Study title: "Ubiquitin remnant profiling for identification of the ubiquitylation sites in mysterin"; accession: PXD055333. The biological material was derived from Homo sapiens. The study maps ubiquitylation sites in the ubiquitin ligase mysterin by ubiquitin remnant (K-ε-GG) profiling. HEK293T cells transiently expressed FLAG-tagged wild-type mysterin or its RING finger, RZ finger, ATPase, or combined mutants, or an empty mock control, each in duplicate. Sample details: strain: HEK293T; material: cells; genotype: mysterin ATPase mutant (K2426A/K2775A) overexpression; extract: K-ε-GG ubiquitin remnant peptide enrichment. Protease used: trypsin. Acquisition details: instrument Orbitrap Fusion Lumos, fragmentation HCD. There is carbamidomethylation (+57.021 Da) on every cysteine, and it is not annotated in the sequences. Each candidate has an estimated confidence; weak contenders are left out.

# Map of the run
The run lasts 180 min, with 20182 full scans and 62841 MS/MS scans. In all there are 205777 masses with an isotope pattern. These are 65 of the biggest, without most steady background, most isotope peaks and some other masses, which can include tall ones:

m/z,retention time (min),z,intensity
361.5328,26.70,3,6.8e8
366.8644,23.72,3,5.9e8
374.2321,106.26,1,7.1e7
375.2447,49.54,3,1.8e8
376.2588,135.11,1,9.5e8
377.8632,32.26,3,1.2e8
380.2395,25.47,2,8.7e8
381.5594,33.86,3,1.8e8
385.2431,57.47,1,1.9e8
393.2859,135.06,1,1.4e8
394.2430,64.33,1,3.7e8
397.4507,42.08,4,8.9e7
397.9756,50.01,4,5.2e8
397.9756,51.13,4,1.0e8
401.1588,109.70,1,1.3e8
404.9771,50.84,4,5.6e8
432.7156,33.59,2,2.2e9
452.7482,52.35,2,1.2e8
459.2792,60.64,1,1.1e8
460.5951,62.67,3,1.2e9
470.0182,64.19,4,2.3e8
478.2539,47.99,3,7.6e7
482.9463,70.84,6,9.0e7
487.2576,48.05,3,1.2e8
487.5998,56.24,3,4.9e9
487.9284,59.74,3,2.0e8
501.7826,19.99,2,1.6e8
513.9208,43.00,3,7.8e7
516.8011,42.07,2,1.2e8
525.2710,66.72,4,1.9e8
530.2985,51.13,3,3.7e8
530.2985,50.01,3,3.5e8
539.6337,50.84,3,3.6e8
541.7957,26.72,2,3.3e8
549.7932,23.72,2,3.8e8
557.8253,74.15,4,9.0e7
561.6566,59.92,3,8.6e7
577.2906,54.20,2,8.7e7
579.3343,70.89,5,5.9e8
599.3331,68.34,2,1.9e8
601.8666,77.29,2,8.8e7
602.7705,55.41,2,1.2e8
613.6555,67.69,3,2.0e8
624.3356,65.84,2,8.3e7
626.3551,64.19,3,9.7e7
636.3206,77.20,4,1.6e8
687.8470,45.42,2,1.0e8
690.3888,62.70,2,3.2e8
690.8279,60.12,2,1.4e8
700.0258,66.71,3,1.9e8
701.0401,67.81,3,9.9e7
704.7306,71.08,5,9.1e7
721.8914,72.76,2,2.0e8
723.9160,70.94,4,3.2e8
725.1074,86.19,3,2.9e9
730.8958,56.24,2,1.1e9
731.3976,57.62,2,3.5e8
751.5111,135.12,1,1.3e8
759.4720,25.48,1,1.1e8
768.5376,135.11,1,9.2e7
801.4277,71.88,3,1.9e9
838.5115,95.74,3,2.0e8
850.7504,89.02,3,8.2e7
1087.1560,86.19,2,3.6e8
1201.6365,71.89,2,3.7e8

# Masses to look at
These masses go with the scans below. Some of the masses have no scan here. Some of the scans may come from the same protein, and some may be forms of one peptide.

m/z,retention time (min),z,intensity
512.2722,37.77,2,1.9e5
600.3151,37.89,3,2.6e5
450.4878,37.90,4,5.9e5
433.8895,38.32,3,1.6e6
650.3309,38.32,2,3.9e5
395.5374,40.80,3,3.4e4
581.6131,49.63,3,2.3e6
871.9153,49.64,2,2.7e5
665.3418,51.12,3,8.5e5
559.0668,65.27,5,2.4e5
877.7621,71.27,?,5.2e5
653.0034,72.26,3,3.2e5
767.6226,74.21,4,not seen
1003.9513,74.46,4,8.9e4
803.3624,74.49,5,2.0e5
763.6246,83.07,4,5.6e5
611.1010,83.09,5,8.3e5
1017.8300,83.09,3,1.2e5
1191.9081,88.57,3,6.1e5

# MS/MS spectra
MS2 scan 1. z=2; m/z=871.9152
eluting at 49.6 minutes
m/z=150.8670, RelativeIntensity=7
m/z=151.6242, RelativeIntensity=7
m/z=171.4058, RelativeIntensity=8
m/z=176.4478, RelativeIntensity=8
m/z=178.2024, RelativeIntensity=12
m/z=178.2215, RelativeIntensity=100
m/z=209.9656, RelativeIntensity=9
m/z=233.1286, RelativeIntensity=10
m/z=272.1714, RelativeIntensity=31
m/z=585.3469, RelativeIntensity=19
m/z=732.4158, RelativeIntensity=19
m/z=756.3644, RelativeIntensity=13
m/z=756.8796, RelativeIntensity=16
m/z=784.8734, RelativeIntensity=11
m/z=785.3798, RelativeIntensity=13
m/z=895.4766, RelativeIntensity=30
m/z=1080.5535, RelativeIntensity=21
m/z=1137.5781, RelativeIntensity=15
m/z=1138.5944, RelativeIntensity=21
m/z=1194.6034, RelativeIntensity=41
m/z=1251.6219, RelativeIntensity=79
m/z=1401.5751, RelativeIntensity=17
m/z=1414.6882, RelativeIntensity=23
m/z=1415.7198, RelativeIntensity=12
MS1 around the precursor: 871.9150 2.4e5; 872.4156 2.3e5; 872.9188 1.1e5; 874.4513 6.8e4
Leading candidate: SSGPYGGGGQYFAK[GG]PR - 99%
From: Heterogeneous nuclear ribonucleoprotein A1 (HNRNPA1, P09651)
Ion assignments:
  272.1714 y2
  585.3469 y4
  732.4158 y5
  756.3644 y13++
  895.4766 y6
  1080.5535 y8
  1137.5781 y9
  1194.6034 y10
  1251.6219 y11
  1414.6882 y12

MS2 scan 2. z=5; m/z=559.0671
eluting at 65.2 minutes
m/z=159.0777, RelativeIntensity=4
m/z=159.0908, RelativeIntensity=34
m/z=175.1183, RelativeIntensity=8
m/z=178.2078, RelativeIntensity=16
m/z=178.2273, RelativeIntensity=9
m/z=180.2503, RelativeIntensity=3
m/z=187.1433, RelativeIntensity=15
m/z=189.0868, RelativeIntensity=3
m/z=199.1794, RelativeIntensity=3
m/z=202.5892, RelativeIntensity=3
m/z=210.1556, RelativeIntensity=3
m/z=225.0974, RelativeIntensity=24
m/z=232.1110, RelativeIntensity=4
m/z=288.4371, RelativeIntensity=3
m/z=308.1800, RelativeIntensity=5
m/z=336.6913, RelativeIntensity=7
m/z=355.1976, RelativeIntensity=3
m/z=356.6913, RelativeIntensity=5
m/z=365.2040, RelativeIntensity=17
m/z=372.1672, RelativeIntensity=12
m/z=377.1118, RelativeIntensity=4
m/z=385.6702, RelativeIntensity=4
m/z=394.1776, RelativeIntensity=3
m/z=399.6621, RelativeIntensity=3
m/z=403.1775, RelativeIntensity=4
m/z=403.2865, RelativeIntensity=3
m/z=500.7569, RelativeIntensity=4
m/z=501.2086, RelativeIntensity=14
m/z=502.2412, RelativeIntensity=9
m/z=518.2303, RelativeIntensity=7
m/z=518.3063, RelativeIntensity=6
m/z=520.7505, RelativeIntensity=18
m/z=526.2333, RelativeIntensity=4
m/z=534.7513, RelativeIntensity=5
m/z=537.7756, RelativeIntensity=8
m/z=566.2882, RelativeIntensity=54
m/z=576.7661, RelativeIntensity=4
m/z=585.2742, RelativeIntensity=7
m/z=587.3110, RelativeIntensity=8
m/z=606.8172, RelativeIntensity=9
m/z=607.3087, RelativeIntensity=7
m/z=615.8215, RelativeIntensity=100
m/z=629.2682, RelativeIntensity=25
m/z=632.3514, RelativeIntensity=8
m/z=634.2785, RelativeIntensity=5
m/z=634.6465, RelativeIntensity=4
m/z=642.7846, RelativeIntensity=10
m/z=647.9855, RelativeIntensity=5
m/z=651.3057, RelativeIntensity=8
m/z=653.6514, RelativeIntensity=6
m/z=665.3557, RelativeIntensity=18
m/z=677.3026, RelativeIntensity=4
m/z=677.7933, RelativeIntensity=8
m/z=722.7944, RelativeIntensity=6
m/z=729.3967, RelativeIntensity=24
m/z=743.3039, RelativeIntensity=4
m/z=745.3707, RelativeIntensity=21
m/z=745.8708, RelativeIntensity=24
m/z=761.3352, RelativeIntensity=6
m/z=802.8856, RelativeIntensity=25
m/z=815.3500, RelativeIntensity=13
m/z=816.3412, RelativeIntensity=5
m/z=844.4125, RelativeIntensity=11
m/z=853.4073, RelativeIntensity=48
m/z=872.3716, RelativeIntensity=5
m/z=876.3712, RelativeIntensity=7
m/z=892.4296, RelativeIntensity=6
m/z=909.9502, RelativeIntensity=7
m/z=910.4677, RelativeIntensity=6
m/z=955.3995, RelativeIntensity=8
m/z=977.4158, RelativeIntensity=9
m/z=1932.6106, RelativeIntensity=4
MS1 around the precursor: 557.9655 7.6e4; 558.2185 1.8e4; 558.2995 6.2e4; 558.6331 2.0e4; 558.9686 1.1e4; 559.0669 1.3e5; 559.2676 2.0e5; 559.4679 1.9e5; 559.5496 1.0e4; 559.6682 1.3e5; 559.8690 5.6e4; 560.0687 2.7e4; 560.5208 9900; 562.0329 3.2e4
Leading candidate: SHFEQWGTLTDCVVMRDPNTK[GG]R - 99%
From: Heterogeneous nuclear ribonucleoprotein A1 (HNRNPA1, P09651) (or a close relative)
Ion assignments:
  159.0777 internal GT
  159.0908 Imm-W
  175.1183 y1
  225.0974 b2
  356.6913 y5-NH3++
  365.2040 y5++
  372.1672 b3
  377.1118 internal TDC
  399.6621 b6-NH3++
  403.1775 internal MRD
  501.2086 b4
  502.2412 internal VMRD
  518.3063 y3
  534.7513 b9-H2O++
  566.2882 y8++
  585.2742 b10-H2O++
  606.8172 y9-H2O++
  607.3087 y9-NH3++
  615.8215 y9++
  629.2682 b5
  632.3514 y4
  642.7846 b11-H2O++
  665.3557 y10++
  722.7944 b12-H2O++
  729.3967 y5
  745.3707 y11++
  745.8708 y11++ iso1
  802.8856 y12++
  815.3500 b6
  853.4073 y13++
  872.3716 b7
  909.9502 y14++
  955.3995 b8-H2O

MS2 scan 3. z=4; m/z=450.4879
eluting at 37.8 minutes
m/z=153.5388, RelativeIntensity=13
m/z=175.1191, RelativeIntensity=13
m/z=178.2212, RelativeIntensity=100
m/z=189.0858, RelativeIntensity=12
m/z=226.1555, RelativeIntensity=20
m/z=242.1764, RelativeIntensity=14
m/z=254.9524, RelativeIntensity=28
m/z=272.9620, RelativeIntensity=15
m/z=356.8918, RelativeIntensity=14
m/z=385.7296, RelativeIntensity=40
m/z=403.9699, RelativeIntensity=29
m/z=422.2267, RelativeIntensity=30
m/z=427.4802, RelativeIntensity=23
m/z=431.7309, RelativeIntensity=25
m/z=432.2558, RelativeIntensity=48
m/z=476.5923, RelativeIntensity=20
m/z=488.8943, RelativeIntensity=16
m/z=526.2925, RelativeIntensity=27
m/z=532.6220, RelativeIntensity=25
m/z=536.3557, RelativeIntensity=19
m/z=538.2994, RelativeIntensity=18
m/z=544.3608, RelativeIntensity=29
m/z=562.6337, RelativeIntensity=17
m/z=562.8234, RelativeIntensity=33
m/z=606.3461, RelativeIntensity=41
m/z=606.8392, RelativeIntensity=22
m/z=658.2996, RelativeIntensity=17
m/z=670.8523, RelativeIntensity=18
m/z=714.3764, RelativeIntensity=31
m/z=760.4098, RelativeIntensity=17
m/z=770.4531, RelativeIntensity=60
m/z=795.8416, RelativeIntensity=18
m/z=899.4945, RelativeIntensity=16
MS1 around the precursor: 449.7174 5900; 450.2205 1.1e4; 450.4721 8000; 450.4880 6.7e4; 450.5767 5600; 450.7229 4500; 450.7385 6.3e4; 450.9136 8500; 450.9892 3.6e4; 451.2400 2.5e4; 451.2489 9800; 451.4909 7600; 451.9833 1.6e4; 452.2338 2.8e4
Leading candidate: [Acetyl]-SK[GG]SESPKEPEQLRK - 99%
From: Heterogeneous nuclear ribonucleoprotein A1 (HNRNPA1, P09651) (or a close relative)
Ion assignments:
  385.7296 y6++
  476.5923 y12+++
  544.3608 y4
  562.8234 y9++
  606.3461 y10++
  670.8523 y11++
  714.3764 y12++
  770.4531 y6
  899.4945 y7

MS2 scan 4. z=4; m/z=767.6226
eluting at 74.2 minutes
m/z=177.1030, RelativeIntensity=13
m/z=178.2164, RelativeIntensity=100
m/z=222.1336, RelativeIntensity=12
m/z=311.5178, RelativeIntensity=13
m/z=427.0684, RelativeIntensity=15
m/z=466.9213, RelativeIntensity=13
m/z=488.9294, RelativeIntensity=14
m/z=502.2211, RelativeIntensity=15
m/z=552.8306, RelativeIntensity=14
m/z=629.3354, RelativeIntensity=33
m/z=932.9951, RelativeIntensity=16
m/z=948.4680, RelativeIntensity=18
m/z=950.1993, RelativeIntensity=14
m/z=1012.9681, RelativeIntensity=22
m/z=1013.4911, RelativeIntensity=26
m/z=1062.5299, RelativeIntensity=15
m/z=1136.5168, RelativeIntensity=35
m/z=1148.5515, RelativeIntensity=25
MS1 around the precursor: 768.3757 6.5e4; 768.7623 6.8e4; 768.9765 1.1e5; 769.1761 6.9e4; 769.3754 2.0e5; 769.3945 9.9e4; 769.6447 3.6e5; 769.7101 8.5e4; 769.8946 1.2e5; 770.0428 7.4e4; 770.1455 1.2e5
Leading candidate: GFGFVTYATVEEVDAAM[Oxidation]NARPHK[GG]VDGR - 60%
From: Heterogeneous nuclear ribonucleoprotein A1 (HNRNPA1, P09651) (or a close relative), if the peptide is right
Ion assignments:
  177.1030 a2
  948.4680 y16++
  1012.9681 y17++
  1062.5299 y18++
  1148.5515 y20++

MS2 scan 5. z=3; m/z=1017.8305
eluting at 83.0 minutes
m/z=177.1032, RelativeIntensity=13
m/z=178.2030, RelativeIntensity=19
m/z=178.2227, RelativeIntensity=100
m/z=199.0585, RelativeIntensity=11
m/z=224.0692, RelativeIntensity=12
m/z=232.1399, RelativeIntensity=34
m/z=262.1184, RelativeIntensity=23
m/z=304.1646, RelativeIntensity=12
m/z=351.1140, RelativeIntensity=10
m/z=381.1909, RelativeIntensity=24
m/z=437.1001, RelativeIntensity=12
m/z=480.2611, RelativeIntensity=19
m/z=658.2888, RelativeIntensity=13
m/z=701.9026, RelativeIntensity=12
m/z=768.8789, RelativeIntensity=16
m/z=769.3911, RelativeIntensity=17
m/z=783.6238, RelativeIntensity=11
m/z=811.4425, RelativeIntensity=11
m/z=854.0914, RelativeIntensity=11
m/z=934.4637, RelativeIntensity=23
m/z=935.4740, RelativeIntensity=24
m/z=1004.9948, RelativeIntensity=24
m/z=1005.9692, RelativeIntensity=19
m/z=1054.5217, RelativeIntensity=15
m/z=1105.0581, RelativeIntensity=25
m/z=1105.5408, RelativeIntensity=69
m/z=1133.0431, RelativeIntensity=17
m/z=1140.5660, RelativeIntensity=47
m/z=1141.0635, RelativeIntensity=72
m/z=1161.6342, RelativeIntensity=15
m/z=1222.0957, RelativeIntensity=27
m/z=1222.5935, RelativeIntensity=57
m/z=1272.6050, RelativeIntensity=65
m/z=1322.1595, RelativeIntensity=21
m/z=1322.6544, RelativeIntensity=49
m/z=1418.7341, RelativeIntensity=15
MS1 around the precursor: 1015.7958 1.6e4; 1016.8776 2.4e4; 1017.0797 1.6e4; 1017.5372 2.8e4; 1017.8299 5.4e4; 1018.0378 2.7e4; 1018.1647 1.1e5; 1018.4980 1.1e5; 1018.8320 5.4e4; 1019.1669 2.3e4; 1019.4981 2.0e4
Leading candidate: GFGFVTYATVEEVDAAMNARPHK[GG]VDGR - 90%
From: Heterogeneous nuclear ribonucleoprotein A1 (HNRNPA1, P09651) (or a close relative)
Ion assignments:
  177.1032 a2
  232.1399 y2
  262.1184 b3
  304.1646 internal GFV
  768.8789 y13++
  1004.9948 y17++
  1054.5217 y18++
  1105.0581 y19++
  1140.5660 y20++
  1141.0635 y20++ iso1
  1222.0957 y21++
  1222.5935 y21++ iso1
  1272.6050 y22++
  1322.1595 y23++
  1322.6544 y23++ iso1

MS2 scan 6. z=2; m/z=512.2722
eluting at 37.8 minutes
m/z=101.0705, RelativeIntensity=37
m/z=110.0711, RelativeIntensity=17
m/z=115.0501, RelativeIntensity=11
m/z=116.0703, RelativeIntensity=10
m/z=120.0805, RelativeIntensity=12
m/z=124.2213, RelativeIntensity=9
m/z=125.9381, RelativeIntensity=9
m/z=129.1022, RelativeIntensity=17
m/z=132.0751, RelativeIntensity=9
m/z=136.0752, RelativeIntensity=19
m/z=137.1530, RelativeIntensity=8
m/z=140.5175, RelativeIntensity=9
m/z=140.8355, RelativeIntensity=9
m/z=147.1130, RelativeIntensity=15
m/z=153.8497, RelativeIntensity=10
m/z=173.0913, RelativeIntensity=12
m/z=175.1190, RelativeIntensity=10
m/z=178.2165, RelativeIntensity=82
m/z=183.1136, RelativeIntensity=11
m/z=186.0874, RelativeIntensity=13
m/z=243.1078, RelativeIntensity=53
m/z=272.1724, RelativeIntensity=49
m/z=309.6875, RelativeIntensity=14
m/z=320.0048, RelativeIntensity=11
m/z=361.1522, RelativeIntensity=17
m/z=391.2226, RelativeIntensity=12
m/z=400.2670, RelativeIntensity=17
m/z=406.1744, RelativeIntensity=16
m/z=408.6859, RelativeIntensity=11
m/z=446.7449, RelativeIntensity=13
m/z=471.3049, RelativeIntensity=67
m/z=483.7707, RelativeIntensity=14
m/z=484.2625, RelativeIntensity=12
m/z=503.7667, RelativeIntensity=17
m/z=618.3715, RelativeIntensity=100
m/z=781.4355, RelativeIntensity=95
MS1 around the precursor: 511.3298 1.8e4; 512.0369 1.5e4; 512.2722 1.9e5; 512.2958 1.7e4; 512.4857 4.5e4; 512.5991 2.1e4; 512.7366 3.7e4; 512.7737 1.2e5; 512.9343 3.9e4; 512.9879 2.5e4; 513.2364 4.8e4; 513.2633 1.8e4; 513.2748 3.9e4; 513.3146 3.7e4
Leading candidate: GGQYFAKPR - 99%
From: Heterogeneous nuclear ribonucleoprotein A1 (HNRNPA1, P09651) (or a close relative)
Ion assignments:
  101.0705 Imm-Q
  115.0501 b2
  120.0805 Imm-F
  136.0752 Imm-Y
  175.1190 y1
  186.0874 internal GQ
  243.1078 b3
  272.1724 y2
  309.6875 y5++
  391.2226 y6++
  400.2670 y3
  406.1744 b4
  471.3049 y4
  618.3715 y5
  781.4355 y6

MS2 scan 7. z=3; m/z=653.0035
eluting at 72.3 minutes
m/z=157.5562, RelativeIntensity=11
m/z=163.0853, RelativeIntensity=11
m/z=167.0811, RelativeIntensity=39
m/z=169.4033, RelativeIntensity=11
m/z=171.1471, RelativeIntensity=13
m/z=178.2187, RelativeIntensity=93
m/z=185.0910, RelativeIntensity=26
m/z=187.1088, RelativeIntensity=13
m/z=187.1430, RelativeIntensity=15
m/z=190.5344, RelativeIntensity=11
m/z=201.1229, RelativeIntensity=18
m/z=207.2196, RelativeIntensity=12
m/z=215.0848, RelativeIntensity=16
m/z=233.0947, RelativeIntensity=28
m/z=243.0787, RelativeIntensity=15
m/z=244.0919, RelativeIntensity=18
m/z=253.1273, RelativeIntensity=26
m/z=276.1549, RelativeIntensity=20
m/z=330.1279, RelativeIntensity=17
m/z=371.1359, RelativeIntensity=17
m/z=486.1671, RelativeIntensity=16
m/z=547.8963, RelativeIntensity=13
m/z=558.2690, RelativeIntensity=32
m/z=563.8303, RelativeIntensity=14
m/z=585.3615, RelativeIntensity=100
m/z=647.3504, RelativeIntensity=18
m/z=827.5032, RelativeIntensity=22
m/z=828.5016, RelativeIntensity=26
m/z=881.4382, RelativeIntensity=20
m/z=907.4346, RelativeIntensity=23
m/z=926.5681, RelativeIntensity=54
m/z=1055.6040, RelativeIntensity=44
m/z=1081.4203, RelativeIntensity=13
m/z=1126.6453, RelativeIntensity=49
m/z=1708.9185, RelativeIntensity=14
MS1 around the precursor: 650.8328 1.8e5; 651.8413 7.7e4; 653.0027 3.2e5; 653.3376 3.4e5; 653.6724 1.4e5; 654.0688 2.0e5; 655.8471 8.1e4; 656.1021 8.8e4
Leading candidate: EMQDVDLAEVK[GG]PLVEK - 90%
From: Protein NDRG1 (NDRG1, Q92597)
Ion assignments:
  233.0947 a2
  243.0787 b2-H2O
  244.0919 internal QD
  276.1549 y2
  330.1279 internal DVD
  371.1359 b3-H2O
  486.1671 b4-H2O
  563.8303 y9++
  585.3615 y5
  827.5032 y6
  926.5681 y7
  1055.6040 y8
  1126.6453 y9

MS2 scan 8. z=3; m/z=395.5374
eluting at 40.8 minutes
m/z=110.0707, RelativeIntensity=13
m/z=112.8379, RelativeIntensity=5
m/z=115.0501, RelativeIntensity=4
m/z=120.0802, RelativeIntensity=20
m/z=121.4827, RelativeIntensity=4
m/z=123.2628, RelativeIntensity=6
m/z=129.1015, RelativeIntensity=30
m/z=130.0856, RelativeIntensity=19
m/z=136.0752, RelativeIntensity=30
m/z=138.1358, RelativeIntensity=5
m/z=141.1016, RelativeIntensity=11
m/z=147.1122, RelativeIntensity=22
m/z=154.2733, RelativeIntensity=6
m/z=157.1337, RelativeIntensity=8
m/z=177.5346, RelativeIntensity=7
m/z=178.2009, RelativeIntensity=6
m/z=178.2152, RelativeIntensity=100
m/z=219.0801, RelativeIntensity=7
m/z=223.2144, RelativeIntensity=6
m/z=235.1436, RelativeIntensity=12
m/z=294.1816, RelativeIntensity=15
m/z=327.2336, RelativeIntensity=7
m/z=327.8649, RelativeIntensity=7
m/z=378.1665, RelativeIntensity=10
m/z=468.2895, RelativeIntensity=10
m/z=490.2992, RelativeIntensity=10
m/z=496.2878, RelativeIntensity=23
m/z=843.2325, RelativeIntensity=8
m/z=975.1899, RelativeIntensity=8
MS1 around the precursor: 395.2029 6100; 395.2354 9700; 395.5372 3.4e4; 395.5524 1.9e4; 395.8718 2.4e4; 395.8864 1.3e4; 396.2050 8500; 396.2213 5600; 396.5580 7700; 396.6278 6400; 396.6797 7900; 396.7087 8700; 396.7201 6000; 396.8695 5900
Leading candidate: none found

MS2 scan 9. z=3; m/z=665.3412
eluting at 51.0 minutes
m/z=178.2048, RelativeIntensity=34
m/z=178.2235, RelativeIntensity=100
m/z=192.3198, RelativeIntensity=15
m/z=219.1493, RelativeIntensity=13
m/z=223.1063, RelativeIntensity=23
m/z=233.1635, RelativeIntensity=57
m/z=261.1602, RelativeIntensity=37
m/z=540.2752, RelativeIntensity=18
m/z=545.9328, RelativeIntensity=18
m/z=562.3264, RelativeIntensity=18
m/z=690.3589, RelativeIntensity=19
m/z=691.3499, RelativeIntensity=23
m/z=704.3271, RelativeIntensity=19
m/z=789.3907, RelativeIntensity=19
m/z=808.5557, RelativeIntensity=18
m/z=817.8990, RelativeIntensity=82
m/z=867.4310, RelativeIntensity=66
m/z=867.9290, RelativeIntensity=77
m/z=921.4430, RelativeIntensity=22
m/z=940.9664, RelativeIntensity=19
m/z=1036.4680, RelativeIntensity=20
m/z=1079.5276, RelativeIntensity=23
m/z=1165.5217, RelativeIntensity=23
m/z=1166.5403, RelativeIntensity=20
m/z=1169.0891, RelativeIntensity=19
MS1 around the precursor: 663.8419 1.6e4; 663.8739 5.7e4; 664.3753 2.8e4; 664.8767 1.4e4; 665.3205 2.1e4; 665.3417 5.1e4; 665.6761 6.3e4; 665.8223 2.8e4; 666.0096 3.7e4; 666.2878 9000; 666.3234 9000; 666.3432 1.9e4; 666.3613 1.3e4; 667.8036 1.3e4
Leading candidate: IFVGGIK[GG]EDTEEHHLR - 50%; alternatively LFVGGIK[GG]EDTEEHHLR - 50%
From: Heterogeneous nuclear ribonucleoprotein A1 (HNRNPA1, P09651) (or a close relative)
Ion assignments, taking the likeliest candidate:
  233.1635 a2
  261.1602 b2
  562.3264 y4
  691.3499 y5
  704.3271 y10++
  789.3907 y12++
  817.8990 y13++
  867.4310 y14++
  867.9290 y14++ iso1
  921.4430 y7
  940.9664 y15++
  1036.4680 y8
  1165.5217 y9

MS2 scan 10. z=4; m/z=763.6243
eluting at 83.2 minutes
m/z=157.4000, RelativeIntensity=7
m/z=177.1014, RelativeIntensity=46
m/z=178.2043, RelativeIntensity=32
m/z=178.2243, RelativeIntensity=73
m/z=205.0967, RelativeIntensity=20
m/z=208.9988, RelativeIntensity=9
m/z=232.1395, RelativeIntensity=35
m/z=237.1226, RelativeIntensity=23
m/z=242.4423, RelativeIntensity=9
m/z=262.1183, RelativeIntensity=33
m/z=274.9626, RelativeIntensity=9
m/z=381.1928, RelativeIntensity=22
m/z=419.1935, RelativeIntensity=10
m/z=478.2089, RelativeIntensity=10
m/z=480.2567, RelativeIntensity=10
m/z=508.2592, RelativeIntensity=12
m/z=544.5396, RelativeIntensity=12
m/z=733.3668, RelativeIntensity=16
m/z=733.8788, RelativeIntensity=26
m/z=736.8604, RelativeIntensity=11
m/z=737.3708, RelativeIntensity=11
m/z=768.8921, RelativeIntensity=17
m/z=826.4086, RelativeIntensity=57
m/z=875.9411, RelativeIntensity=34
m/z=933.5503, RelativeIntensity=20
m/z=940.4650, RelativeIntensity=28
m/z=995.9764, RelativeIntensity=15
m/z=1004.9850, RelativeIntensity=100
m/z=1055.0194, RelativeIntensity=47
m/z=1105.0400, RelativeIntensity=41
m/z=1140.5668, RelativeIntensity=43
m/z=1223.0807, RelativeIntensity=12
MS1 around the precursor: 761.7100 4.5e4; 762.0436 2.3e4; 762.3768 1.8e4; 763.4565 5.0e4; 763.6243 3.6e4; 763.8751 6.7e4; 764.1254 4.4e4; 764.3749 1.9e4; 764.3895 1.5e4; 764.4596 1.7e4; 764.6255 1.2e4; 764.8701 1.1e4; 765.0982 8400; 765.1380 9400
The same neutral mass as scan 5, in a different charge state and at about the same time. Shared peaks include scan 5's b3, y2, y13++, y17++, y19++ and y20++.
Leading candidate: GFGFVTYATVEEVDAAMNARPHK[GG]VDGR - 90%
From: Heterogeneous nuclear ribonucleoprotein A1 (HNRNPA1, P09651) (or a close relative)
Ion assignments:
  177.1014 a2
  205.0967 b2
  232.1395 y2
  262.1183 b3
  480.2567 a5
  508.2592 b5
  733.3668 y12++
  768.8921 y13++
  826.4086 y14++
  875.9411 y15++
  940.4650 y16++
  995.9764 y17-H2O++
  1004.9850 y17++
  1105.0400 y19++
  1140.5668 y20++

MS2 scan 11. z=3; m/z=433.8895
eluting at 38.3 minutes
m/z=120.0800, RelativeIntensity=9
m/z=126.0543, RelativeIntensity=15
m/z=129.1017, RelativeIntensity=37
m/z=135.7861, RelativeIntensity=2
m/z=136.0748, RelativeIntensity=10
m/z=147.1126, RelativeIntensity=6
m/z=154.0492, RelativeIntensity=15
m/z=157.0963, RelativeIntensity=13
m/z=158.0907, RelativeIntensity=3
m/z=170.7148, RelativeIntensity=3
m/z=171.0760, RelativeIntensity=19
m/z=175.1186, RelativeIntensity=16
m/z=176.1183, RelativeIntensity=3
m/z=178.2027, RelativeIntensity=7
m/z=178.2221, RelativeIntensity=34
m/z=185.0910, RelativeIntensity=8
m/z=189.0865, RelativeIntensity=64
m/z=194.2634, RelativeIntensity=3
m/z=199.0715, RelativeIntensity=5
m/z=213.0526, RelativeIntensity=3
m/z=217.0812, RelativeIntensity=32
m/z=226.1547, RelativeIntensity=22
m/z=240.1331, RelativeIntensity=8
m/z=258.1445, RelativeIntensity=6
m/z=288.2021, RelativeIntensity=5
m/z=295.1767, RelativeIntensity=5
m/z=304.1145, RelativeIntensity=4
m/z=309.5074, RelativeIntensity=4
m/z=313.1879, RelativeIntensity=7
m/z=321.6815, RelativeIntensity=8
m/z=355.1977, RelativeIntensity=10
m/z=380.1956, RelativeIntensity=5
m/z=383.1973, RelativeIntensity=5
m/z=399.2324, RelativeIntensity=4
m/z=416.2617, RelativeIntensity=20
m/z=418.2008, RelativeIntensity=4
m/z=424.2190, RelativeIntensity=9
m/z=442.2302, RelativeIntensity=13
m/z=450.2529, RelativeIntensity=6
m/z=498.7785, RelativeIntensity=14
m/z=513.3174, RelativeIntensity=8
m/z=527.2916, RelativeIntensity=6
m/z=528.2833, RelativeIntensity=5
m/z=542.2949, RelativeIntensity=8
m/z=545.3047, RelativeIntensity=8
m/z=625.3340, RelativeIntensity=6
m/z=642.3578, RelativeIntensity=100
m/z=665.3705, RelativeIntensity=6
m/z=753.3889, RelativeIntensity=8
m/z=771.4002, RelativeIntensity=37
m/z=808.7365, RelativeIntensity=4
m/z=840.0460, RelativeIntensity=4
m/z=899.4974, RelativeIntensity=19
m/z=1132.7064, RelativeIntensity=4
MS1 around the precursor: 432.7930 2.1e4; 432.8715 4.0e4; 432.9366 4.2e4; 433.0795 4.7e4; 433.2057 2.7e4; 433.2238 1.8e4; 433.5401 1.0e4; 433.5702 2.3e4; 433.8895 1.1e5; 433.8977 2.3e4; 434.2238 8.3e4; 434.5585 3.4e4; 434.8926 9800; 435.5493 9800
Leading candidate: SESPKEPEQLR - 99%
From: Heterogeneous nuclear ribonucleoprotein A1 (HNRNPA1, P09651) (or a close relative)
Ion assignments:
  157.0963 internal SP-CO
  158.0907 y1-NH3
  175.1186 y1
  185.0910 internal SP
  189.0865 a2
  199.0715 b2-H2O
  217.0812 b2
  226.1547 internal PK
  240.1331 internal KE-H2O
  258.1445 internal KE
  288.2021 y2
  295.1767 internal SPK-H2O
  304.1145 b3
  313.1879 internal SPK
  321.6815 y5++
  355.1977 internal PKE
  399.2324 y3-NH3
  416.2617 y3
  442.2302 internal ESPK
  450.2529 y7++
  498.7785 y8++
  527.2916 y4-H2O
  528.2833 y4-NH3
  542.2949 y9++
  545.3047 y4
  625.3340 y5-NH3
  642.3578 y5
  753.3889 y6-H2O
  771.4002 y6
  899.4974 y7

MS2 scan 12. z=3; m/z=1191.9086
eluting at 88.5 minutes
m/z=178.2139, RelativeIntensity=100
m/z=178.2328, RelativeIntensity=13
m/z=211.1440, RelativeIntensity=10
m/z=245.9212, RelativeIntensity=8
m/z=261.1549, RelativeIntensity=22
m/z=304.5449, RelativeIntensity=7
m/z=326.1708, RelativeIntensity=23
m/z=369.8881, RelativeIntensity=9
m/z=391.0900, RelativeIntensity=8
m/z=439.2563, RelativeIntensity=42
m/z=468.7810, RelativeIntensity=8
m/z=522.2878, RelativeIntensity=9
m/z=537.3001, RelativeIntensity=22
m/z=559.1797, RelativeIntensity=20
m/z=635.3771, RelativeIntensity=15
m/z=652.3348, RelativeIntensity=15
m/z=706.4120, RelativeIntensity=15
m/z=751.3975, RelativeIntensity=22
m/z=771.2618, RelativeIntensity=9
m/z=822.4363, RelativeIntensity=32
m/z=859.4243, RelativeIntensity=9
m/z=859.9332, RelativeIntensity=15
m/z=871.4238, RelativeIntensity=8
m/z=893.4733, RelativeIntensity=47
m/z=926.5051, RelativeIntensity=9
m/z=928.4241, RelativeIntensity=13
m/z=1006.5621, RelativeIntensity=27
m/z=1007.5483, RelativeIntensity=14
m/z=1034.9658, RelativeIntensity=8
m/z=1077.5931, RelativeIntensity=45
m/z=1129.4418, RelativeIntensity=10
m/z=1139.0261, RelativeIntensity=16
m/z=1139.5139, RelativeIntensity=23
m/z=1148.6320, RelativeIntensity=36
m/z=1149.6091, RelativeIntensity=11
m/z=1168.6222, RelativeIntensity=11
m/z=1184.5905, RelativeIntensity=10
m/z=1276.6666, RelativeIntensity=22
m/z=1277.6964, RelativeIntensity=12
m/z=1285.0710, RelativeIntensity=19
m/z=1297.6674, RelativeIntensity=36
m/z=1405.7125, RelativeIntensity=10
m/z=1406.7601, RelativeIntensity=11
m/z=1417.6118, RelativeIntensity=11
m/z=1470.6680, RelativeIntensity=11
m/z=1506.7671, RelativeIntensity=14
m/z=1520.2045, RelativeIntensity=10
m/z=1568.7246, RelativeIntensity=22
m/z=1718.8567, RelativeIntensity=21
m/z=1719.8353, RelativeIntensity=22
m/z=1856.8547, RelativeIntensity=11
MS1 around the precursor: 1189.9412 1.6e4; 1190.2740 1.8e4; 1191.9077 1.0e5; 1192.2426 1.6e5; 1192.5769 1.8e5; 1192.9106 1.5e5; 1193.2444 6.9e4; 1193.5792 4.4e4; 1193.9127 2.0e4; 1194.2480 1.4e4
Leading candidate: not identified

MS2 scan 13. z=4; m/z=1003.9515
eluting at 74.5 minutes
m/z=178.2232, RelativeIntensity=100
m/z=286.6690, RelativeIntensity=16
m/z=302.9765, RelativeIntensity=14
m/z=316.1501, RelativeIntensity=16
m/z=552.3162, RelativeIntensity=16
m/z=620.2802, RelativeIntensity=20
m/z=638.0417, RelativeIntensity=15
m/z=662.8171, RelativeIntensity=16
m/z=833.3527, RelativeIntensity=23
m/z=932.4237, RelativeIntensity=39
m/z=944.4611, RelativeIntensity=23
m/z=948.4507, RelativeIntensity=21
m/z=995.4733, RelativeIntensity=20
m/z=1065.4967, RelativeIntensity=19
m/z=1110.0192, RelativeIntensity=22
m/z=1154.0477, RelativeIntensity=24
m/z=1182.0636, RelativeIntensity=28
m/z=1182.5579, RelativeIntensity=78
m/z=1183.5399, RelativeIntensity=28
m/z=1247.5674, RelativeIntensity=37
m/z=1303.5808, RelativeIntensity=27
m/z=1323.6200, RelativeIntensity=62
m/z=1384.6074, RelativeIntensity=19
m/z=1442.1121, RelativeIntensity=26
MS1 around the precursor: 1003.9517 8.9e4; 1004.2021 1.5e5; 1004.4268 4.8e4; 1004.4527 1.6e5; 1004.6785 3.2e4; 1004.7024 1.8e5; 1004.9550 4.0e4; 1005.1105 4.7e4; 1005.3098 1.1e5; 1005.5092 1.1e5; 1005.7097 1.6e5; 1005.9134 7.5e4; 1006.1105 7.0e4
Leading candidate: EAFHSNFVSLDCDQGSMVTQHGK[GG]PMFTQVCVEGR - 90%
From: LIM domain-binding protein 1 (LDB1, Q86U70)
Ion assignments:
  316.1501 internal SLD
  620.2802 y5
  833.3527 b7
  932.4237 b8
  944.4611 y15++
  948.4507 y8
  1110.0192 y18++
  1182.0636 y20++
  1182.5579 y20++ iso1
  1247.5674 b11
  1303.5808 y22++
  1323.6200 y11

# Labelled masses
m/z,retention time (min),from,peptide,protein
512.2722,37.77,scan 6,GGQYFAKPR,HNRNPA1 (or a close relative)
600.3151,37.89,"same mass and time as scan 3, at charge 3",[Acetyl]-SK[GG]SESPKEPEQLRK,HNRNPA1 (or a close relative)
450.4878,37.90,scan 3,[Acetyl]-SK[GG]SESPKEPEQLRK,HNRNPA1 (or a close relative)
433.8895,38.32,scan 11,SESPKEPEQLR,HNRNPA1 (or a close relative)
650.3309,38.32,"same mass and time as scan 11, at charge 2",SESPKEPEQLR,HNRNPA1 (or a close relative)
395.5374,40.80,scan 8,unknown,-
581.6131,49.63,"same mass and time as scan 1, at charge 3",SSGPYGGGGQYFAK[GG]PR,HNRNPA1
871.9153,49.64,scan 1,SSGPYGGGGQYFAK[GG]PR,HNRNPA1
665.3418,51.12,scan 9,IFVGGIK[GG]EDTEEHHLR (I or L uncertain),HNRNPA1 (or a close relative)
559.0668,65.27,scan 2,SHFEQWGTLTDCVVMRDPNTK[GG]R,HNRNPA1 (or a close relative)
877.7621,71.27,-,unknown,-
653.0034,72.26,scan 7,EMQDVDLAEVK[GG]PLVEK,NDRG1
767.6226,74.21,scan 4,GFGFVTYATVEEVDAAM[Oxidation]NARPHK[GG]VDGR (uncertain),"HNRNPA1 (or a close relative), if the peptide is right"
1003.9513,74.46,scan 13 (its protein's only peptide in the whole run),EAFHSNFVSLDCDQGSMVTQHGK[GG]PMFTQVCVEGR,LDB1 (rests on one peptide)
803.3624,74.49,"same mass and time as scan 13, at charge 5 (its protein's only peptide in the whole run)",EAFHSNFVSLDCDQGSMVTQHGK[GG]PMFTQVCVEGR,LDB1 (rests on one peptide)
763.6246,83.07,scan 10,GFGFVTYATVEEVDAAMNARPHK[GG]VDGR,HNRNPA1 (or a close relative)
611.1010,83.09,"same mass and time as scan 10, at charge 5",GFGFVTYATVEEVDAAMNARPHK[GG]VDGR,HNRNPA1 (or a close relative)
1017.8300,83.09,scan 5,GFGFVTYATVEEVDAAMNARPHK[GG]VDGR,HNRNPA1 (or a close relative)
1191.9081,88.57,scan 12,unknown,-

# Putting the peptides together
- Scans 1, 2, 3, 5, 6, 9, 10 and 11: 7 peptides of Heterogeneous nuclear ribonucleoprotein A1 (HNRNPA1, P09651). These scans cover residues 2-15, 32-53, 56-82, 107-122 and 337-352 of its 372 residues. 6 of the peptides could also come from a close relative. Scan 4 may belong here too.